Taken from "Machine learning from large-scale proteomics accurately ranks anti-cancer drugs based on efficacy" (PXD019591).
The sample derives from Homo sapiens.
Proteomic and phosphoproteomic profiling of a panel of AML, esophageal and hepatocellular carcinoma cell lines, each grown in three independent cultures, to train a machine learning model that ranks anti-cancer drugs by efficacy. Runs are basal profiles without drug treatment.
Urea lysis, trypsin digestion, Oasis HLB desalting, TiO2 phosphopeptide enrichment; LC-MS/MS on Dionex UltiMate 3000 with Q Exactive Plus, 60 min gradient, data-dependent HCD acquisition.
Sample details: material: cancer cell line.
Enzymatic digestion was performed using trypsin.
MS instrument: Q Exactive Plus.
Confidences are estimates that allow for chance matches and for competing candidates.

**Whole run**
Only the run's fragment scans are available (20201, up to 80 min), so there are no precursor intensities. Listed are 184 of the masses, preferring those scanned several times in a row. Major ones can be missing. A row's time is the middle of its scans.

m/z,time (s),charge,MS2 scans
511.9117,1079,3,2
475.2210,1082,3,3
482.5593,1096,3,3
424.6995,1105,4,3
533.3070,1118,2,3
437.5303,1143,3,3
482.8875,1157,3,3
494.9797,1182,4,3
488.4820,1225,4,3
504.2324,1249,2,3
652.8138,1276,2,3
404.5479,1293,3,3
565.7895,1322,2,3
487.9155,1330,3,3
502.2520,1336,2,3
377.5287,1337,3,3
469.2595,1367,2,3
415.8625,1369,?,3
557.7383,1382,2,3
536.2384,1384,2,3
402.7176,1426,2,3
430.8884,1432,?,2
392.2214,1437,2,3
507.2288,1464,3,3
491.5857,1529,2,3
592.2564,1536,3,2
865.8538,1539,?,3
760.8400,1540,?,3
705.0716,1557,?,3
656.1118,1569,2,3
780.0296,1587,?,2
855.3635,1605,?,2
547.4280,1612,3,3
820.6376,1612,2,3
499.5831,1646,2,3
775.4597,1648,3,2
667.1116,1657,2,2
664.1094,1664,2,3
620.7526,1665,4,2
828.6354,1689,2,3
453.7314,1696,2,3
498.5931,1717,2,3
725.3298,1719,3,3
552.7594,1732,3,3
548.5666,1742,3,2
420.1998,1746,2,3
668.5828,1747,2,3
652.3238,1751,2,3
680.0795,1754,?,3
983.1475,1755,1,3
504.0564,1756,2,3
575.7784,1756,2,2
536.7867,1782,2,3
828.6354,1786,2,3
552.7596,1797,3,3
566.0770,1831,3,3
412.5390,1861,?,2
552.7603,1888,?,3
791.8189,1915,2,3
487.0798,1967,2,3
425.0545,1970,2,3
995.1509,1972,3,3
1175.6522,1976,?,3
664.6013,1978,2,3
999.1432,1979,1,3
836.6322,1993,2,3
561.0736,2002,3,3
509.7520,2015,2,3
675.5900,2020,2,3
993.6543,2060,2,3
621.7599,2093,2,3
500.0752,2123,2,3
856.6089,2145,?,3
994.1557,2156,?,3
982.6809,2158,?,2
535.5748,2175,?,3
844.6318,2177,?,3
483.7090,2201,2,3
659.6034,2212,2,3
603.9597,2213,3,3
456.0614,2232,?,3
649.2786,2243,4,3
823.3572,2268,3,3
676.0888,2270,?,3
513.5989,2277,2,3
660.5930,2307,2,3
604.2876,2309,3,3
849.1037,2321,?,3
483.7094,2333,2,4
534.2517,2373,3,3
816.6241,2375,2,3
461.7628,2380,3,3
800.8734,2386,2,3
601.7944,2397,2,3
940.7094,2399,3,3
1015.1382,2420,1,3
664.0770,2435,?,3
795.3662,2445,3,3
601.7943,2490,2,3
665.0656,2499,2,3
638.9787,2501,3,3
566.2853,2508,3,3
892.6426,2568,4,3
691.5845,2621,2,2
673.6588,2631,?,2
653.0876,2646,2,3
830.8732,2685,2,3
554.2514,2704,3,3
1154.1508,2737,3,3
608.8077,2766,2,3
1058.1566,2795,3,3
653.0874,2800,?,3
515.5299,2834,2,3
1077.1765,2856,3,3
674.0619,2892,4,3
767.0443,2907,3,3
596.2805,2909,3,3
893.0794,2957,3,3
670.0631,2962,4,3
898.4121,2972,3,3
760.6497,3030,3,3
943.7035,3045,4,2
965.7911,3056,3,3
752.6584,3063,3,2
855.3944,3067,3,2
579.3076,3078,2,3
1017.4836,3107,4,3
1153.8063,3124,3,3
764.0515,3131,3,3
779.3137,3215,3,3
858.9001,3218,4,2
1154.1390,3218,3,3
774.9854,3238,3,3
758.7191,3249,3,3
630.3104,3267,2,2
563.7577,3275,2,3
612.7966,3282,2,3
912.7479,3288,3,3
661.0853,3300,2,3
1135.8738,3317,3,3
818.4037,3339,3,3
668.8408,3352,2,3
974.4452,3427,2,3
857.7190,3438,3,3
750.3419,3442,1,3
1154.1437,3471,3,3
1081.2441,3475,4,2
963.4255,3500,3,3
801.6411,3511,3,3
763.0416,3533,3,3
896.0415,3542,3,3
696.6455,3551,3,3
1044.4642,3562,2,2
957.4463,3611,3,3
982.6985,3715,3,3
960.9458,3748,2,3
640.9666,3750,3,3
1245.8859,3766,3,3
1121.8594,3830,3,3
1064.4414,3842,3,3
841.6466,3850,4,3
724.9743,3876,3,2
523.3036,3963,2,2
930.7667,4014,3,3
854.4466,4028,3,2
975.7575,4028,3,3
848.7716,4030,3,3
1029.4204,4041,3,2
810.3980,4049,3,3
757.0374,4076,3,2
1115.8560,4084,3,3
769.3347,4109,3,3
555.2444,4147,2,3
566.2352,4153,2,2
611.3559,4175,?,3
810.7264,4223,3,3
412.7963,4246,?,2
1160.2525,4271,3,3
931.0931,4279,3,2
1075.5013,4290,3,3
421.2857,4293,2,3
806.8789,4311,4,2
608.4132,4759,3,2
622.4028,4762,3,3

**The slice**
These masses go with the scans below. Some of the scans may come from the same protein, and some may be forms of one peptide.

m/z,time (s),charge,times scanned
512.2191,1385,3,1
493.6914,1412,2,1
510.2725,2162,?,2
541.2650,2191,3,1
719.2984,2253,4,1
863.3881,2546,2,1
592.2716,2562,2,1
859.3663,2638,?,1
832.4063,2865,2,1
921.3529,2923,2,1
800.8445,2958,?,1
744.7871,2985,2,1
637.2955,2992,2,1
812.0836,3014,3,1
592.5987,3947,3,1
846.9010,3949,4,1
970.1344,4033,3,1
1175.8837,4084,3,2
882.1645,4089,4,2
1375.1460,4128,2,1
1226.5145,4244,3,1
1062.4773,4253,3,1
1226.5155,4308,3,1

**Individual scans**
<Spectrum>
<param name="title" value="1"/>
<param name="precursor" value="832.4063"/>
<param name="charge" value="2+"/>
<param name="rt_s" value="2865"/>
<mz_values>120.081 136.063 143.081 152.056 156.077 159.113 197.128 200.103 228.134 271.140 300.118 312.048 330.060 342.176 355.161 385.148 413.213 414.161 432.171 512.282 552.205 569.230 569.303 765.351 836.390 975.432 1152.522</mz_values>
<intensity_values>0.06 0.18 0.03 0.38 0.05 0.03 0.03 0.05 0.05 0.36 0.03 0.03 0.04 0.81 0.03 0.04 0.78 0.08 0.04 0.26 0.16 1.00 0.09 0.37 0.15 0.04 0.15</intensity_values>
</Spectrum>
Ranking:
  [Carbamyl]-VQAAVGTSAAPVPSDNH: probable
Source protein: Apolipoprotein E (APOE, P02649)
Ion assignments:
- 156.08: y1
- 385.15: y3
- 569.23: y5
- 765.35: y7
- 836.39: y8
- 1152.52: y12
- 143.08: b1
- 271.14: b2
- 342.18: b3
- 413.21: b4
- 512.28: b5
- 569.30: b6
- 552.21: y5-17
- 197.13: int. PV
- 200.10: int. QA
- 228.13: int. AVG
- 300.12: int. PSD
- 414.16: int. PSDN

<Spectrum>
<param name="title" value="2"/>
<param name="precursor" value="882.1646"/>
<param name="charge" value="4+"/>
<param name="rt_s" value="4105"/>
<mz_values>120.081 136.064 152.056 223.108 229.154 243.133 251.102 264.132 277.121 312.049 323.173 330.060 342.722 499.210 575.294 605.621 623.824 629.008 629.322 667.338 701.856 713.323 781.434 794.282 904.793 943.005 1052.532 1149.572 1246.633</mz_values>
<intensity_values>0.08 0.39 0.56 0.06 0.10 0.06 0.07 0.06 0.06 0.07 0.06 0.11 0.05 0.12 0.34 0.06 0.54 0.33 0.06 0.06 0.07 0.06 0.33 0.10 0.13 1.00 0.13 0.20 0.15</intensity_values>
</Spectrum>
Ranking:
  SYIEGYVPSQADVAVFEAVS[Phospho]SPPPADLC[Carbamidomethyl]HALR: outside chance
  SYIEGYVPS[Phospho]QADVAVFEAVSSPPPADLC[Carbamidomethyl]HALR: outside chance
  SYIEGYVPSQADVAVFEAVSS[Phospho]PPPADLC[Carbamidomethyl]HALR: outside chance
  SYIEGY[Phospho]VPSQADVAVFEAVSSPPPADLC[Carbamidomethyl]HALR: outside chance
Source protein: Elongation factor 1-beta (EEF1B2, P24534), if the peptide is right
Ion assignments (top candidate):
- 1052.53: y9
- 1149.57: y10
- 575.29: y10^2
- 1246.63: y11
- 623.82: y11^2
- 667.34: y12^2
- 251.10: b2
- 713.32: b6
- 701.86: y13-98^2
- 223.11: a2
- 120.08: imm F

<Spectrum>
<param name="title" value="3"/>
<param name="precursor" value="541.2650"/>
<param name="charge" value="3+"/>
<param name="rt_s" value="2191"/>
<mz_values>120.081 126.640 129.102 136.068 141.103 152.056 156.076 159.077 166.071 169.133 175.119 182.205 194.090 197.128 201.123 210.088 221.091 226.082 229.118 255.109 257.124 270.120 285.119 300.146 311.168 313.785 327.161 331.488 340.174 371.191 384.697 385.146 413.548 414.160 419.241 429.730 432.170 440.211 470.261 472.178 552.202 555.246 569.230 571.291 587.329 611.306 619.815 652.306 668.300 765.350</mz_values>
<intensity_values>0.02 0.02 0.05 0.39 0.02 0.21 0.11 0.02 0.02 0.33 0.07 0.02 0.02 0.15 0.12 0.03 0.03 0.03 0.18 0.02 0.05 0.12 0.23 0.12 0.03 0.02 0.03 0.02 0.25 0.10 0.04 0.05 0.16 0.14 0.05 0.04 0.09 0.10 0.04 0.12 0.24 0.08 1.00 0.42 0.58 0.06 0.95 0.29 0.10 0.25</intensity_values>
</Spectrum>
Relative to scan 1, the neutral mass is about 42.02 Da lighter. The peaks in common include scan 1's y1, y3, y5 and y7. Shifted by that mass: that scan's b2 to 229.12, b4 to 371.19, b5 to 470.26.
Ranking:
  VQ[Deamidated]AAVGTSAAPVPSDNH: secure
Source protein: Apolipoprotein E (APOE, P02649)
Ion assignments:
- 156.08: y1
- 270.12: y2
- 385.15: y3
- 472.18: y4
- 569.23: y5
- 285.12: y5^2
- 668.30: y6
- 765.35: y7
- 229.12: b2
- 371.19: b4
- 470.26: b5
- 552.20: y5-17
- 611.31: b7-17
- 201.12: a2
- 414.16: int. PSDN

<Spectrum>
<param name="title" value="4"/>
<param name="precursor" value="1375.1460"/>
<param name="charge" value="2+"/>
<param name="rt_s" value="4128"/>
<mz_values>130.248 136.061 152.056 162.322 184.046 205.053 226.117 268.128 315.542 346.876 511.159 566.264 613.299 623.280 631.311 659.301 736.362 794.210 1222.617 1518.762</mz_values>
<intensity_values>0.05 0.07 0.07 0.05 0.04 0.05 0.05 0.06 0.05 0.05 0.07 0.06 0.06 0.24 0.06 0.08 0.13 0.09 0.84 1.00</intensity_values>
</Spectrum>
Ranking:
  T[Phospho]PSYSISSTLNPQAPEFILGC[Carbamidomethyl]TASK: uncertain
  TPS[Phospho]YSISSTLNPQAPEFILGC[Carbamidomethyl]TASK: outside chance
  TPSYS[Phospho]ISSTLNPQAPEFILGC[Carbamidomethyl]TASK: outside chance
  TPSYSISS[Phospho]TLNPQAPEFILGC[Carbamidomethyl]TASK: outside chance
Source protein: Ubiquitin carboxyl-terminal hydrolase 10 (USP10, Q14694), if the peptide is right
Ion assignments (top candidate):
- 566.26: y5
- 623.28: y6
- 736.36: y7
- 1222.62: y11
- 1518.76: y14
- 268.13: b3-98
- 511.16: b4-18
- 631.31: b6-98
- 226.12: int. PQ

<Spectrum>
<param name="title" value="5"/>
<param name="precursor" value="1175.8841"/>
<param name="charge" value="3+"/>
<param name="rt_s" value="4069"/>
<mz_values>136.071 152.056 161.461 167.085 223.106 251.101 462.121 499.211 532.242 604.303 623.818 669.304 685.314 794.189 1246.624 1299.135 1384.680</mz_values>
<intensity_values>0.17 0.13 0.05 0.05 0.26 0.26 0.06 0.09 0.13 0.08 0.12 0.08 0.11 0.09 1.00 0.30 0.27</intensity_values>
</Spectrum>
Ranking:
  SYIEGYVPSQADVAVFEAVSS[Phospho]PPPADLC[Carbamidomethyl]HALR: uncertain
  SYIEGYVPS[Phospho]QADVAVFEAVSSPPPADLC[Carbamidomethyl]HALR: outside chance
Source protein: Elongation factor 1-beta (EEF1B2, P24534), if the peptide is right
Ion assignments (top candidate):
- 1246.62: y11
- 623.82: y11^2
- 251.10: b2
- 532.24: b5-18
- 223.11: a2
- 499.21: int. PSQAD

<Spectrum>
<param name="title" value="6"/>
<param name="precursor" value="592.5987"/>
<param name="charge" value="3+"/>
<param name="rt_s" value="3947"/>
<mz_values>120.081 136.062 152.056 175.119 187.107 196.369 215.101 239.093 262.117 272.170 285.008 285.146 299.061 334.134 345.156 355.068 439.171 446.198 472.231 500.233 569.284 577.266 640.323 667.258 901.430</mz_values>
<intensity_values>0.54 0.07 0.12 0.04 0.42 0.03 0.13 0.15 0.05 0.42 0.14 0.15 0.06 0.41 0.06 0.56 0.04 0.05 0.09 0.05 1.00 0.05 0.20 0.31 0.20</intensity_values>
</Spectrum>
Ranking:
  DVTNFTVGGFAPMS[Phospho]PR: secure
Source protein: Transcription elongation factor SPT5 (SUPT5H, O00267)
Ion assignments:
- 175.12: y1
- 272.17: y2
- 439.17: y3
- 667.26: y5
- 334.13: y5^2
- 215.10: b2
- 577.27: b5
- 472.23: y4-98
- 569.28: y5-98
- 285.15: y5-98^2
- 640.32: y6-98
- 901.43: y9-98
- 187.11: a2
- 262.12: int. NF
- 120.08: imm F

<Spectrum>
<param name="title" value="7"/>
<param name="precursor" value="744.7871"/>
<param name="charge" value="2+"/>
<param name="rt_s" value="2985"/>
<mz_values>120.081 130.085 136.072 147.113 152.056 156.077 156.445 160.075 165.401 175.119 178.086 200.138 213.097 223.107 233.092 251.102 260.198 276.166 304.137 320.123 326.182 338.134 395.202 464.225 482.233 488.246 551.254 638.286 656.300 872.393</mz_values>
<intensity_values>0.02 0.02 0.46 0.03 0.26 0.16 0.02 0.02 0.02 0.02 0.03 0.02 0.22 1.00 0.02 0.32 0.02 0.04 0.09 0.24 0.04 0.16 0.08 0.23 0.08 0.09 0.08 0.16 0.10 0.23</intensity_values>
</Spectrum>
Ranking:
  SYSYSFSSSS[Phospho]IGH: uncertain
  SYSYSFSSS[Phospho]SIGH: outside chance
Source protein: Desmoplakin (DSP, P15924), if the peptide is right
Ion assignments (top candidate):
- 156.08: y1
- 213.10: y2
- 326.18: y3
- 251.10: b2
- 338.13: b3
- 395.20: y4-98
- 482.23: y5-98
- 656.30: y7-98
- 233.09: b2-18
- 320.12: b3-18
- 223.11: a2
- 120.08: imm F

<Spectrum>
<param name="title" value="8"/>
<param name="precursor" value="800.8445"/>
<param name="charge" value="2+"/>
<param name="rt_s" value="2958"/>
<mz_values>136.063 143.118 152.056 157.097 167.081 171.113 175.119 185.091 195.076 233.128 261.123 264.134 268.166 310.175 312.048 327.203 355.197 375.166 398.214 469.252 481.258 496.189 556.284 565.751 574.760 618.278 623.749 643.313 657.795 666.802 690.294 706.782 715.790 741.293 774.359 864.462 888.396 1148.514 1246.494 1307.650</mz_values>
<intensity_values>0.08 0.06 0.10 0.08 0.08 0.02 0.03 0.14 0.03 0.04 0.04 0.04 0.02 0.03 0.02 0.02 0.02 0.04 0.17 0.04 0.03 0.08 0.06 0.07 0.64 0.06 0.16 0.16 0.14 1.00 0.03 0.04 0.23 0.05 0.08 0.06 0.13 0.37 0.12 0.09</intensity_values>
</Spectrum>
Ranking:
  GLPSPYNMSSAPGS[Phospho]R: secure
Source protein: Desmoplakin (DSP, P15924)
Ion assignments:
- 175.12: y1
- 496.19: y4
- 741.29: y7
- 1246.49: y11
- 623.75: y11^2
- 715.79: y13^2
- 171.11: b2
- 268.17: b3
- 355.20: b4
- 398.21: y4-98
- 469.25: y5-98
- 556.28: y6-98
- 643.31: y7-98
- 774.36: y8-98
- 888.40: y9-98
- 1148.51: y11-98
- 574.76: y11-98^2
- 618.28: y12-98^2
- 666.80: y13-98^2
- 706.78: y13-18^2
- 143.12: a2
- 327.20: a4
- 157.10: int. PS-28
- 167.08: int. PS-18
- 185.09: int. PS
- 233.13: int. PY-28
- 261.12: int. PY
- 375.17: int. PYN
- 690.29: int. PSPYNM

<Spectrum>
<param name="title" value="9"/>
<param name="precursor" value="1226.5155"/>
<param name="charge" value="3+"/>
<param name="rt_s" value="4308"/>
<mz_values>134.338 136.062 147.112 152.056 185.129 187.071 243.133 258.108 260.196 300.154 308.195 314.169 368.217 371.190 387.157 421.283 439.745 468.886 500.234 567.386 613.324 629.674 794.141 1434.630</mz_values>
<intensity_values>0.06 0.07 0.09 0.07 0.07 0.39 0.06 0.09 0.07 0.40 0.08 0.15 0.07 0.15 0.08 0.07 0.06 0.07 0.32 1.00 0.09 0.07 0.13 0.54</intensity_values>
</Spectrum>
Ranking:
  GELAELPN[Deamidated]GLGET[Phospho]RGS[Phospho]EDETDDDGEDFTPPILK: uncertain
  GELAELPNGLGETRGS[Phospho]EDETDDDGEDFT[Phospho]PPILK via the M+1 peak: outside chance
  GELAELPNGLGETRGSEDET[Phospho]DDDGEDFT[Phospho]PPILK via the M+1 peak: outside chance
  GELAELPNGLGET[Phospho]RGSEDETDDDGEDFT[Phospho]PPILK via the M+1 peak: outside chance
Source protein: Hepatocyte nuclear factor 1-alpha (HNF1A, P20823)
Ion assignments (top candidate):
- 147.11: y1
- 260.20: y2
- 567.39: y5
- 187.07: b2
- 300.15: b3
- 371.19: b4
- 500.23: b5
- 185.13: int. LA
- 243.13: int. EL
- 308.20: int. PPI
- 314.17: int. ELA

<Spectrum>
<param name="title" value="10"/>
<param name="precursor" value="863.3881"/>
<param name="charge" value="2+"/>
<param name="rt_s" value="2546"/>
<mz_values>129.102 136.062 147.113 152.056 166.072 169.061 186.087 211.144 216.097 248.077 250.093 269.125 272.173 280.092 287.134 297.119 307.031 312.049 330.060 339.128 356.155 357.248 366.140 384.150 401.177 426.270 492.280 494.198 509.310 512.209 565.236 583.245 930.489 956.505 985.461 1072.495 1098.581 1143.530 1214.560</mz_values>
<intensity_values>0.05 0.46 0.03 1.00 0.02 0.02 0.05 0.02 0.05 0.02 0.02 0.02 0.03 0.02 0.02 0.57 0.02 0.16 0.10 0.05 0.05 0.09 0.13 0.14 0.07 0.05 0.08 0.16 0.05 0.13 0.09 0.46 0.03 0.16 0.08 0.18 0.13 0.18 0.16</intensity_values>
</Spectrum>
Ranking:
  [Gln->pyro-Glu]-QGQSQAASSSSVTS[Phospho]PIK: probable
Source protein: Cyclin-T2 (CCNT2, O60583)
Ion assignments:
- 147.11: y1
- 357.25: y3
- 985.46: y9
- 1072.50: y10
- 1143.53: y11
- 1214.56: y12
- 169.06: b2
- 297.12: b3
- 384.15: b4
- 512.21: b5
- 583.25: b6
- 129.10: y1-18
- 426.27: y4-98
- 280.09: b3-17
- 366.14: b4-18
- 494.20: b5-18
- 565.24: b6-18
- 269.13: a3
- 356.16: a4
- 186.09: int. GQ
- 211.14: int. PI
- 216.10: int. QS
- 287.13: int. SQA
- 401.18: int. GQSQ

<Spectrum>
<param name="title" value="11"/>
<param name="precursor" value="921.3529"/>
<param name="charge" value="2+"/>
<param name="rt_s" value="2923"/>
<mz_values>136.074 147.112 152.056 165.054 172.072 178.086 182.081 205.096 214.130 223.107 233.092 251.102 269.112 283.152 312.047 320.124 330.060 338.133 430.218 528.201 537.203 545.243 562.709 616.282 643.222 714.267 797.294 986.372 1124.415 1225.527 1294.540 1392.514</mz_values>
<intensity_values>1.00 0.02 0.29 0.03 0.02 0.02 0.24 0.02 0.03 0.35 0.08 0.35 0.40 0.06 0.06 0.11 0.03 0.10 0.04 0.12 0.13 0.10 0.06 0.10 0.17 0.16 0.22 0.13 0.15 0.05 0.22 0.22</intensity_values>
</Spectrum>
Ranking:
  RGS[Phospho]FDATGNSSYSYSY: secure
Source protein: Desmoplakin (DSP, P15924)
Ion assignments:
- 182.08: y1
- 269.11: y2
- 214.13: b2
- 528.20: b4
- 643.22: b5
- 714.27: b6
- 986.37: b9
- 537.20: b10^2
- 251.10: y2-18
- 283.15: b3-98
- 430.22: b4-98
- 545.24: b5-98
- 616.28: b6-98
- 797.29: b7-18
- 1225.53: b12-98
- 1392.51: b13-18
- 172.07: int. GN
- 320.12: int. SSY-18
- 338.13: int. SSY
- 136.07: imm Y

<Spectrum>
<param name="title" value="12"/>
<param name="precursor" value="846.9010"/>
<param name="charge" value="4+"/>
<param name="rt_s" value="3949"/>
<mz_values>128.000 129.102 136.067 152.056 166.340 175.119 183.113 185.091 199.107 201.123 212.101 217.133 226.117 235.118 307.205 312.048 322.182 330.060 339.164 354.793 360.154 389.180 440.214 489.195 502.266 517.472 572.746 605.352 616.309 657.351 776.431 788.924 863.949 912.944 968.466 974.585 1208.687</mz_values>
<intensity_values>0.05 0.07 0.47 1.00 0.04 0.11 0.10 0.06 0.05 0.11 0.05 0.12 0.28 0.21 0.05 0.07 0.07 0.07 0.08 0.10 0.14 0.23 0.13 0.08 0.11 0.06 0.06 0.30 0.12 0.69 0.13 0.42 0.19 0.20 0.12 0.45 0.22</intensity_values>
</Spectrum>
Ranking: no peptide assigned

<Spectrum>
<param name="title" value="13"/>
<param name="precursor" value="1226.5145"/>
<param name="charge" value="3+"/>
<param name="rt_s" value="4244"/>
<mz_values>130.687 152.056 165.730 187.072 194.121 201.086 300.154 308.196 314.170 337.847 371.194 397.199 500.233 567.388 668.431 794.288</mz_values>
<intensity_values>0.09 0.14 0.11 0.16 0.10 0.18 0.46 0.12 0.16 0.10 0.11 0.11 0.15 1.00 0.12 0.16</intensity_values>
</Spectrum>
Ranking:
  GELAELPN[Deamidated]GLGET[Phospho]RGS[Phospho]EDETDDDGEDFTPPILK: uncertain
Source protein: Hepatocyte nuclear factor 1-alpha (HNF1A, P20823), if the peptide is right
Ion assignments:
- 567.39: y5
- 668.43: y6
- 187.07: b2
- 300.15: b3
- 371.19: b4
- 500.23: b5
- 201.09: int. AE
- 308.20: int. PPI
- 314.17: int. ELA

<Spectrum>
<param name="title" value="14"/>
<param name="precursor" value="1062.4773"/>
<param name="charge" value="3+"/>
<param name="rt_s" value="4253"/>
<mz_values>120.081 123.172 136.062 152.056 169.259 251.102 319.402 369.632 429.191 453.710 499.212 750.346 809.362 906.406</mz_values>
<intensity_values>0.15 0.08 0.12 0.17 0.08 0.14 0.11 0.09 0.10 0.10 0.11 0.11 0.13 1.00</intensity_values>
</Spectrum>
Ranking:
  SYIEGYVPSQADVAVFEAVSS[Phospho]PPPADLC[Carbamidomethyl]H: outside chance
  SYIEGYVPSQADVAVFEAVS[Phospho]SPPPADLC[Carbamidomethyl]H: outside chance
  SYIEGYVPS[Phospho]QADVAVFEAVSSPPPADLC[Carbamidomethyl]H: outside chance
  SYIEGY[Phospho]VPSQADVAVFEAVSSPPPADLC[Carbamidomethyl]H: outside chance
Source protein: Elongation factor 1-beta (EEF1B2, P24534), if the peptide is right
Ion assignments (top candidate):
- 429.19: y3
- 809.36: y7
- 906.41: y8
- 453.71: y8^2
- 251.10: b2
- 499.21: int. PSQAD
- 120.08: imm F

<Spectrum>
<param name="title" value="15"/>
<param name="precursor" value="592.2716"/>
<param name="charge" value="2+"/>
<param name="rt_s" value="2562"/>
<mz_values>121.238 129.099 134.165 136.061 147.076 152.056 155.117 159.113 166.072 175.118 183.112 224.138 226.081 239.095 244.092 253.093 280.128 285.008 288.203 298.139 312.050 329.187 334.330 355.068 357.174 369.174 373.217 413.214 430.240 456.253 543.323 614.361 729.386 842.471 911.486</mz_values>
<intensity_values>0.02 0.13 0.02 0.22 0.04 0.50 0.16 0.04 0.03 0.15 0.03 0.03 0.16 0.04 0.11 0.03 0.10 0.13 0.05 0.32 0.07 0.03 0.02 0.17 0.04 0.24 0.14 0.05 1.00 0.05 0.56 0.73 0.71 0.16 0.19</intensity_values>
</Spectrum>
Ranking:
  SSS[Phospho]LDALGPTR: probable
Source protein: Uncharacterized protein C1orf198 (C1orf198, Q9H425)
Ion assignments:
- 175.12: y1
- 373.22: y3
- 430.24: y4
- 543.32: y5
- 614.36: y6
- 729.39: y7
- 842.47: y8
- 413.21: y4-17
- 911.49: y9-98
- 456.25: y9-98^2
- 244.09: b3-98
- 357.17: b4-98
- 147.08: a2

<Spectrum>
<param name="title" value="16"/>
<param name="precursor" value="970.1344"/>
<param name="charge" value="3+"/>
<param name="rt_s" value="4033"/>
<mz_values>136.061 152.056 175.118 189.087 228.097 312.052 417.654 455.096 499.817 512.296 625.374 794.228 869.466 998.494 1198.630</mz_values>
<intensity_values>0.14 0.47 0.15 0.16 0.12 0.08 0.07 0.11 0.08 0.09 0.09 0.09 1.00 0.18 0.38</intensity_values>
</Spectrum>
Ranking:
  STGSPASLASNLEISQS[Phospho]PTMPFLSLHR: outside chance
  STGS[Phospho]PASLASNLEISQSPTMPFLSLHR: outside chance
  STGSPASLASNLEIS[Phospho]QSPTMPFLSLHR: outside chance
  STGSPASLAS[Phospho]NLEISQSPTMPFLSLHR: outside chance
Source protein: TIR domain-containing adapter molecule 1 (TICAM1, Q8IUC6), if the peptide is right
Ion assignments (top candidate):
- 175.12: y1
- 512.30: y4
- 625.37: y5
- 1198.63: y10
- 189.09: b2
- 228.10: b3-18

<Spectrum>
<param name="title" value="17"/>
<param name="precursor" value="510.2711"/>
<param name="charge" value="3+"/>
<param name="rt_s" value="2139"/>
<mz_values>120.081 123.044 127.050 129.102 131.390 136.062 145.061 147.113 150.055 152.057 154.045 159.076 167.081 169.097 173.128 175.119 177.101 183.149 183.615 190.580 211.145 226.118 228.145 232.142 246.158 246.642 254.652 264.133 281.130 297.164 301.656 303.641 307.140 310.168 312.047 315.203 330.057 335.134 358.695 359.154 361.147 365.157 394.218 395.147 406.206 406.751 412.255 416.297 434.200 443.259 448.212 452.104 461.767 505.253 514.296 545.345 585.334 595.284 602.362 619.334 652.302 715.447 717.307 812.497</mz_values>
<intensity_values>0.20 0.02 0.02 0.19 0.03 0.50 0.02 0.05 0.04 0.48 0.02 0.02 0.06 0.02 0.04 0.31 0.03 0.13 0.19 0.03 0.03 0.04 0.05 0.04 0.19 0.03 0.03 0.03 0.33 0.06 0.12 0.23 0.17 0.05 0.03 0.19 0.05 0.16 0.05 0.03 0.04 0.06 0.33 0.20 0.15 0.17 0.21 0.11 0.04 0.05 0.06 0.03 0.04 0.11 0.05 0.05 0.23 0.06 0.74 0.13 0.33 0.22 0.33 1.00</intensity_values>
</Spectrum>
Ranking:
  ARS[Phospho]PPQPLGELKR: secure
Source protein: Uncharacterized protein MISP3 (MISP3, Q96FF7)
Ion assignments:
- 175.12: y1
- 416.30: y3
- 545.35: y4
- 602.36: y5
- 715.45: y6
- 812.50: y7
- 406.75: y7^2
- 228.15: b2
- 395.15: b3
- 717.31: b6
- 359.15: b6^2
- 585.33: y5-17
- 297.16: b3-98
- 394.22: b4-98
- 619.33: b6-98
- 310.17: b6-98^2
- 358.70: b7-98^2
- 183.15: int. PL-28
- 211.15: int. PL
- 226.12: int. PQ

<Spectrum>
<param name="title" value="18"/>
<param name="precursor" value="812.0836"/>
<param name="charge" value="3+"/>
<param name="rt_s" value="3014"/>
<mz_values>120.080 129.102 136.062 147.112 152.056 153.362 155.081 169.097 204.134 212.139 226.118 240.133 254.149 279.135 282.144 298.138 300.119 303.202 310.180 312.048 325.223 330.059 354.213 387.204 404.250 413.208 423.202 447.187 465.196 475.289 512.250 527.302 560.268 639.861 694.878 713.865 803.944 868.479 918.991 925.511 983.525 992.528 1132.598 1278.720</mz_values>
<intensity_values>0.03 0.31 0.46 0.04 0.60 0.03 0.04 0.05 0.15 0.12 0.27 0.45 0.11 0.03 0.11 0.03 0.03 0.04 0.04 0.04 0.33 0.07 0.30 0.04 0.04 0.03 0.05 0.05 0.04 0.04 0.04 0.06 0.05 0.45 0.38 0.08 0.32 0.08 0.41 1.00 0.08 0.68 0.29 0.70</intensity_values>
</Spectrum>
Ranking:
  VS[Phospho]AIFTESIQPQKPGPGAAATVGK: secure
Source protein: Uncharacterized protein KIAA1671 (KIAA1671, Q9BY89)
Ion assignments:
- 147.11: y1
- 204.13: y2
- 303.20: y3
- 404.25: y4
- 475.29: y5
- 925.51: y11
- 527.30: y12^2
- 1278.72: y14
- 639.86: y14^2
- 803.94: y17^2
- 918.99: y19^2
- 992.53: y20^2
- 129.10: y1-18
- 694.88: y15-18^2
- 983.53: y20-18^2
- 169.10: b2-98
- 240.13: b3-98
- 155.08: int. PG
- 226.12: int. QP
- 354.21: int. PQK
- 465.20: int. FTES
- 120.08: imm F

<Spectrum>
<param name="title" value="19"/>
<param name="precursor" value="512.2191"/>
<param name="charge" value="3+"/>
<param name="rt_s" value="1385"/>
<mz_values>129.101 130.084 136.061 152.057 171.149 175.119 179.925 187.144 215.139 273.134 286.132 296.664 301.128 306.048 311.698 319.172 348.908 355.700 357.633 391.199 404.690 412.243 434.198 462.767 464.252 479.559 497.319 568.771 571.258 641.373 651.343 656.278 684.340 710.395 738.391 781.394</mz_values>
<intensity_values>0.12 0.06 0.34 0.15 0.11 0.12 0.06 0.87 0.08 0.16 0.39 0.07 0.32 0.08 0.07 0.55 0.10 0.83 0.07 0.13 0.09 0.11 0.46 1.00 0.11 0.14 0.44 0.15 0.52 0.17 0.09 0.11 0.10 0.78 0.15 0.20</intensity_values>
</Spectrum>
Ranking:
  HYGSQT[Phospho]PLHDGSR: favoured
  HYGS[Phospho]QTPLHDGSR: outside chance
Source protein: Transcription elongation factor SPT5 (SUPT5H, O00267)
Ion assignments (top candidate):
- 175.12: y1
- 319.17: y3
- 434.20: y4
- 571.26: y5
- 286.13: y5^2
- 684.34: y6
- 781.39: y7
- 391.20: y7^2
- 301.13: b2
- 568.77: y11-98^2
- 656.28: b6-98
- 273.13: a2
- 479.56: precursor-98^3

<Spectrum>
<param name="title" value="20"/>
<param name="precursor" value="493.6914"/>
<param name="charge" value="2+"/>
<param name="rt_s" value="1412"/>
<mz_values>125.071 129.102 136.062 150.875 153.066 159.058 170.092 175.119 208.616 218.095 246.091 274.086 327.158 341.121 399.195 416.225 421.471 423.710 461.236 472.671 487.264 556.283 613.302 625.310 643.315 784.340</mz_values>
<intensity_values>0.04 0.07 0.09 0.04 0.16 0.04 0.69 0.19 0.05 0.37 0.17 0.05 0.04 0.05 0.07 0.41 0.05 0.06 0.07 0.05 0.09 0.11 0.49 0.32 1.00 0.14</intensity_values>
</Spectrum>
Ranking:
  NMSS[Phospho]APGSR: favoured
  NMS[Phospho]SAPGSR: outside chance
Source protein: Desmoplakin (DSP, P15924)
Ion assignments (top candidate):
- 175.12: y1
- 416.23: y4
- 208.62: y4^2
- 487.26: y5
- 246.09: b2
- 399.20: y4-17
- 556.28: y6-98
- 643.32: y7-98
- 218.10: a2

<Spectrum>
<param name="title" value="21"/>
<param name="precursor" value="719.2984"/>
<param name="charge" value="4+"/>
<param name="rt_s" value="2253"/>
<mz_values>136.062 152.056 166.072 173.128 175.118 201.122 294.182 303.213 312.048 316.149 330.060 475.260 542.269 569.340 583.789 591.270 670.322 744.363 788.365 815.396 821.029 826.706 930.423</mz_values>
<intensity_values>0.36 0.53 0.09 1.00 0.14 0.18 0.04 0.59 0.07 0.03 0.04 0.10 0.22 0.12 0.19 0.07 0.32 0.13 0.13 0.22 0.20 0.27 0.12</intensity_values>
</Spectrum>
Ranking:
  SLDGAEFS[Phospho]RPAS[Phospho]VSENHDAGPDGDKR: outside chance
  SLDGAEFS[Phospho]RPASVS[Phospho]ENHDAGPDGDKR: outside chance
  SLDGAEFSRPAS[Phospho]VS[Phospho]ENHDAGPDGDKR: outside chance
Source protein: Band 4.1-like protein 1 (EPB41L1, Q9H4G0)
Ion assignments (top candidate):
- 175.12: y1
- 303.21: y2
- 475.26: y4
- 744.36: y7
- 815.40: y8
- 930.42: y9
- 591.27: y11^2
- 201.12: b2
- 316.15: b3
- 173.13: a2

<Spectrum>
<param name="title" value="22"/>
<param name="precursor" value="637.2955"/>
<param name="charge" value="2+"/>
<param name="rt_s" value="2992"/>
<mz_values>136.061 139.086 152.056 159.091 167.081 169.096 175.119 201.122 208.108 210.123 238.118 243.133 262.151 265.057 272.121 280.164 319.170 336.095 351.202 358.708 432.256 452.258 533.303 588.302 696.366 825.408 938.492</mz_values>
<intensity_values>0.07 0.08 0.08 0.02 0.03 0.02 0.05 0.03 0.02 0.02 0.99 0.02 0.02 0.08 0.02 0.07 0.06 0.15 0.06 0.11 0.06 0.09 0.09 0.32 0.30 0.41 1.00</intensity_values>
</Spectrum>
Ranking:
  S[Phospho]PALEYTLGSR: secure
Source protein: Interferon regulatory factor 2-binding protein 1 (IRF2BP1, Q8IU81)
Ion assignments:
- 175.12: y1
- 262.15: y2
- 319.17: y3
- 432.26: y4
- 533.30: y5
- 696.37: y6
- 825.41: y7
- 938.49: y8
- 265.06: b2
- 336.10: b3
- 167.08: b2-98
- 238.12: b3-98
- 351.20: b4-98
- 588.30: precursor-98^2
- 169.10: int. PA
- 243.13: int. LE

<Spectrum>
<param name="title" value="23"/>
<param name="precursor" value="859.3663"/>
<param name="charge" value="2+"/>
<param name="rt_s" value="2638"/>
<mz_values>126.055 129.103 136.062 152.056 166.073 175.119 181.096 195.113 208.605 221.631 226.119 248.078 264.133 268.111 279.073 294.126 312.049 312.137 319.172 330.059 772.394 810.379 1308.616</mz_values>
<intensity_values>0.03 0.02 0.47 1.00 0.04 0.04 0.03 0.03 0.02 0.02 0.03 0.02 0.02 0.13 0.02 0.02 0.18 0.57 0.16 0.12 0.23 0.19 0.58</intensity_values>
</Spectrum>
Ranking:
  T[Phospho]PMYGSQTPLQDGSR: probable
Source protein: Transcription elongation factor SPT5 (SUPT5H, O00267)
Ion assignments:
- 175.12: y1
- 319.17: y3
- 772.39: y7
- 1308.62: y12
- 279.07: b2
- 181.10: b2-98
- 312.14: b3-98
- 810.38: precursor-98^2

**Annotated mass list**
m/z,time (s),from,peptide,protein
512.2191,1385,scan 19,HYGSQT[Phospho]PLHDGSR (site uncertain),SUPT5H
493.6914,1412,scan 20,NMSS[Phospho]APGSR (site uncertain),DSP
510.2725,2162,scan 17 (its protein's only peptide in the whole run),ARS[Phospho]PPQPLGELKR,MISP3 (rests on one peptide)
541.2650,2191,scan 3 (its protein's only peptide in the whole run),VQ[Deamidated]AAVGTSAAPVPSDNH,APOE (rests on one peptide)
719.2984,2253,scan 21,SLDGAEFS[Phospho]RPAS[Phospho]VSENHDAGPDGDKR (site uncertain),EPB41L1
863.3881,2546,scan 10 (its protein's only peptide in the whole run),[Gln->pyro-Glu]-QGQSQAASSSSVTS[Phospho]PIK,CCNT2 (rests on one peptide)
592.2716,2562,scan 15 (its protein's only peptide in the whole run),SSS[Phospho]LDALGPTR,C1orf198 (rests on one peptide)
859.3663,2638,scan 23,T[Phospho]PMYGSQTPLQDGSR,SUPT5H
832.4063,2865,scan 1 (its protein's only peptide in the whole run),[Carbamyl]-VQAAVGTSAAPVPSDNH,APOE (rests on one peptide)
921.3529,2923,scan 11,RGS[Phospho]FDATGNSSYSYSY,DSP
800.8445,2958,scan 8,GLPSPYNMSSAPGS[Phospho]R,DSP
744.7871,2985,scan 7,SYSYSFSSSS[Phospho]IGH (uncertain),"DSP, if the peptide is right"
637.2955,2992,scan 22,S[Phospho]PALEYTLGSR,IRF2BP1
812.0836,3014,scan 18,VS[Phospho]AIFTESIQPQKPGPGAAATVGK,KIAA1671
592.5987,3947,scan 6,DVTNFTVGGFAPMS[Phospho]PR,SUPT5H
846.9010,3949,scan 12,unlabelled,-
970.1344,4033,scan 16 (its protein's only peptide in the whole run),STGSPASLASNLEISQS[Phospho]PTMPFLSLHR (only a guess),"TICAM1, if the peptide is right (rests on one peptide)"
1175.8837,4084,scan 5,SYIEGYVPSQADVAVFEAVSS[Phospho]PPPADLC[Carbamidomethyl]HALR (only a guess),"EEF1B2, if the peptide is right"
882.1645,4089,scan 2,SYIEGYVPSQADVAVFEAVS[Phospho]SPPPADLC[Carbamidomethyl]HALR (only a guess),"EEF1B2, if the peptide is right"
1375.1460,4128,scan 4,T[Phospho]PSYSISSTLNPQAPEFILGC[Carbamidomethyl]TASK (uncertain),"USP10, if the peptide is right"
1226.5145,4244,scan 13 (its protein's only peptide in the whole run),GELAELPN[Deamidated]GLGET[Phospho]RGS[Phospho]EDETDDDGEDFTPPILK (uncertain),"HNF1A, if the peptide is right (rests on one peptide)"
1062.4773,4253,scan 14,SYIEGYVPSQADVAVFEAVSS[Phospho]PPPADLC[Carbamidomethyl]H (only a guess),"EEF1B2, if the peptide is right"
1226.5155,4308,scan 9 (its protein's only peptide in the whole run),GELAELPN[Deamidated]GLGET[Phospho]RGS[Phospho]EDETDDDGEDFTPPILK (modification uncertain),HNF1A (rests on one peptide)

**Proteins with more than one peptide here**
- Scans 6, 19 and 23: 3 peptides of Transcription elongation factor SPT5 (SUPT5H, O00267). These scans cover residues 653-668, 784-798 and 801-813 of its 1087 residues.
- Scans 8, 11 and 20: 3 peptides of Desmoplakin (DSP, P15924). These scans cover residues 2812-2826 and 2847-2862 of its 2871 residues. Scan 7 may belong here too.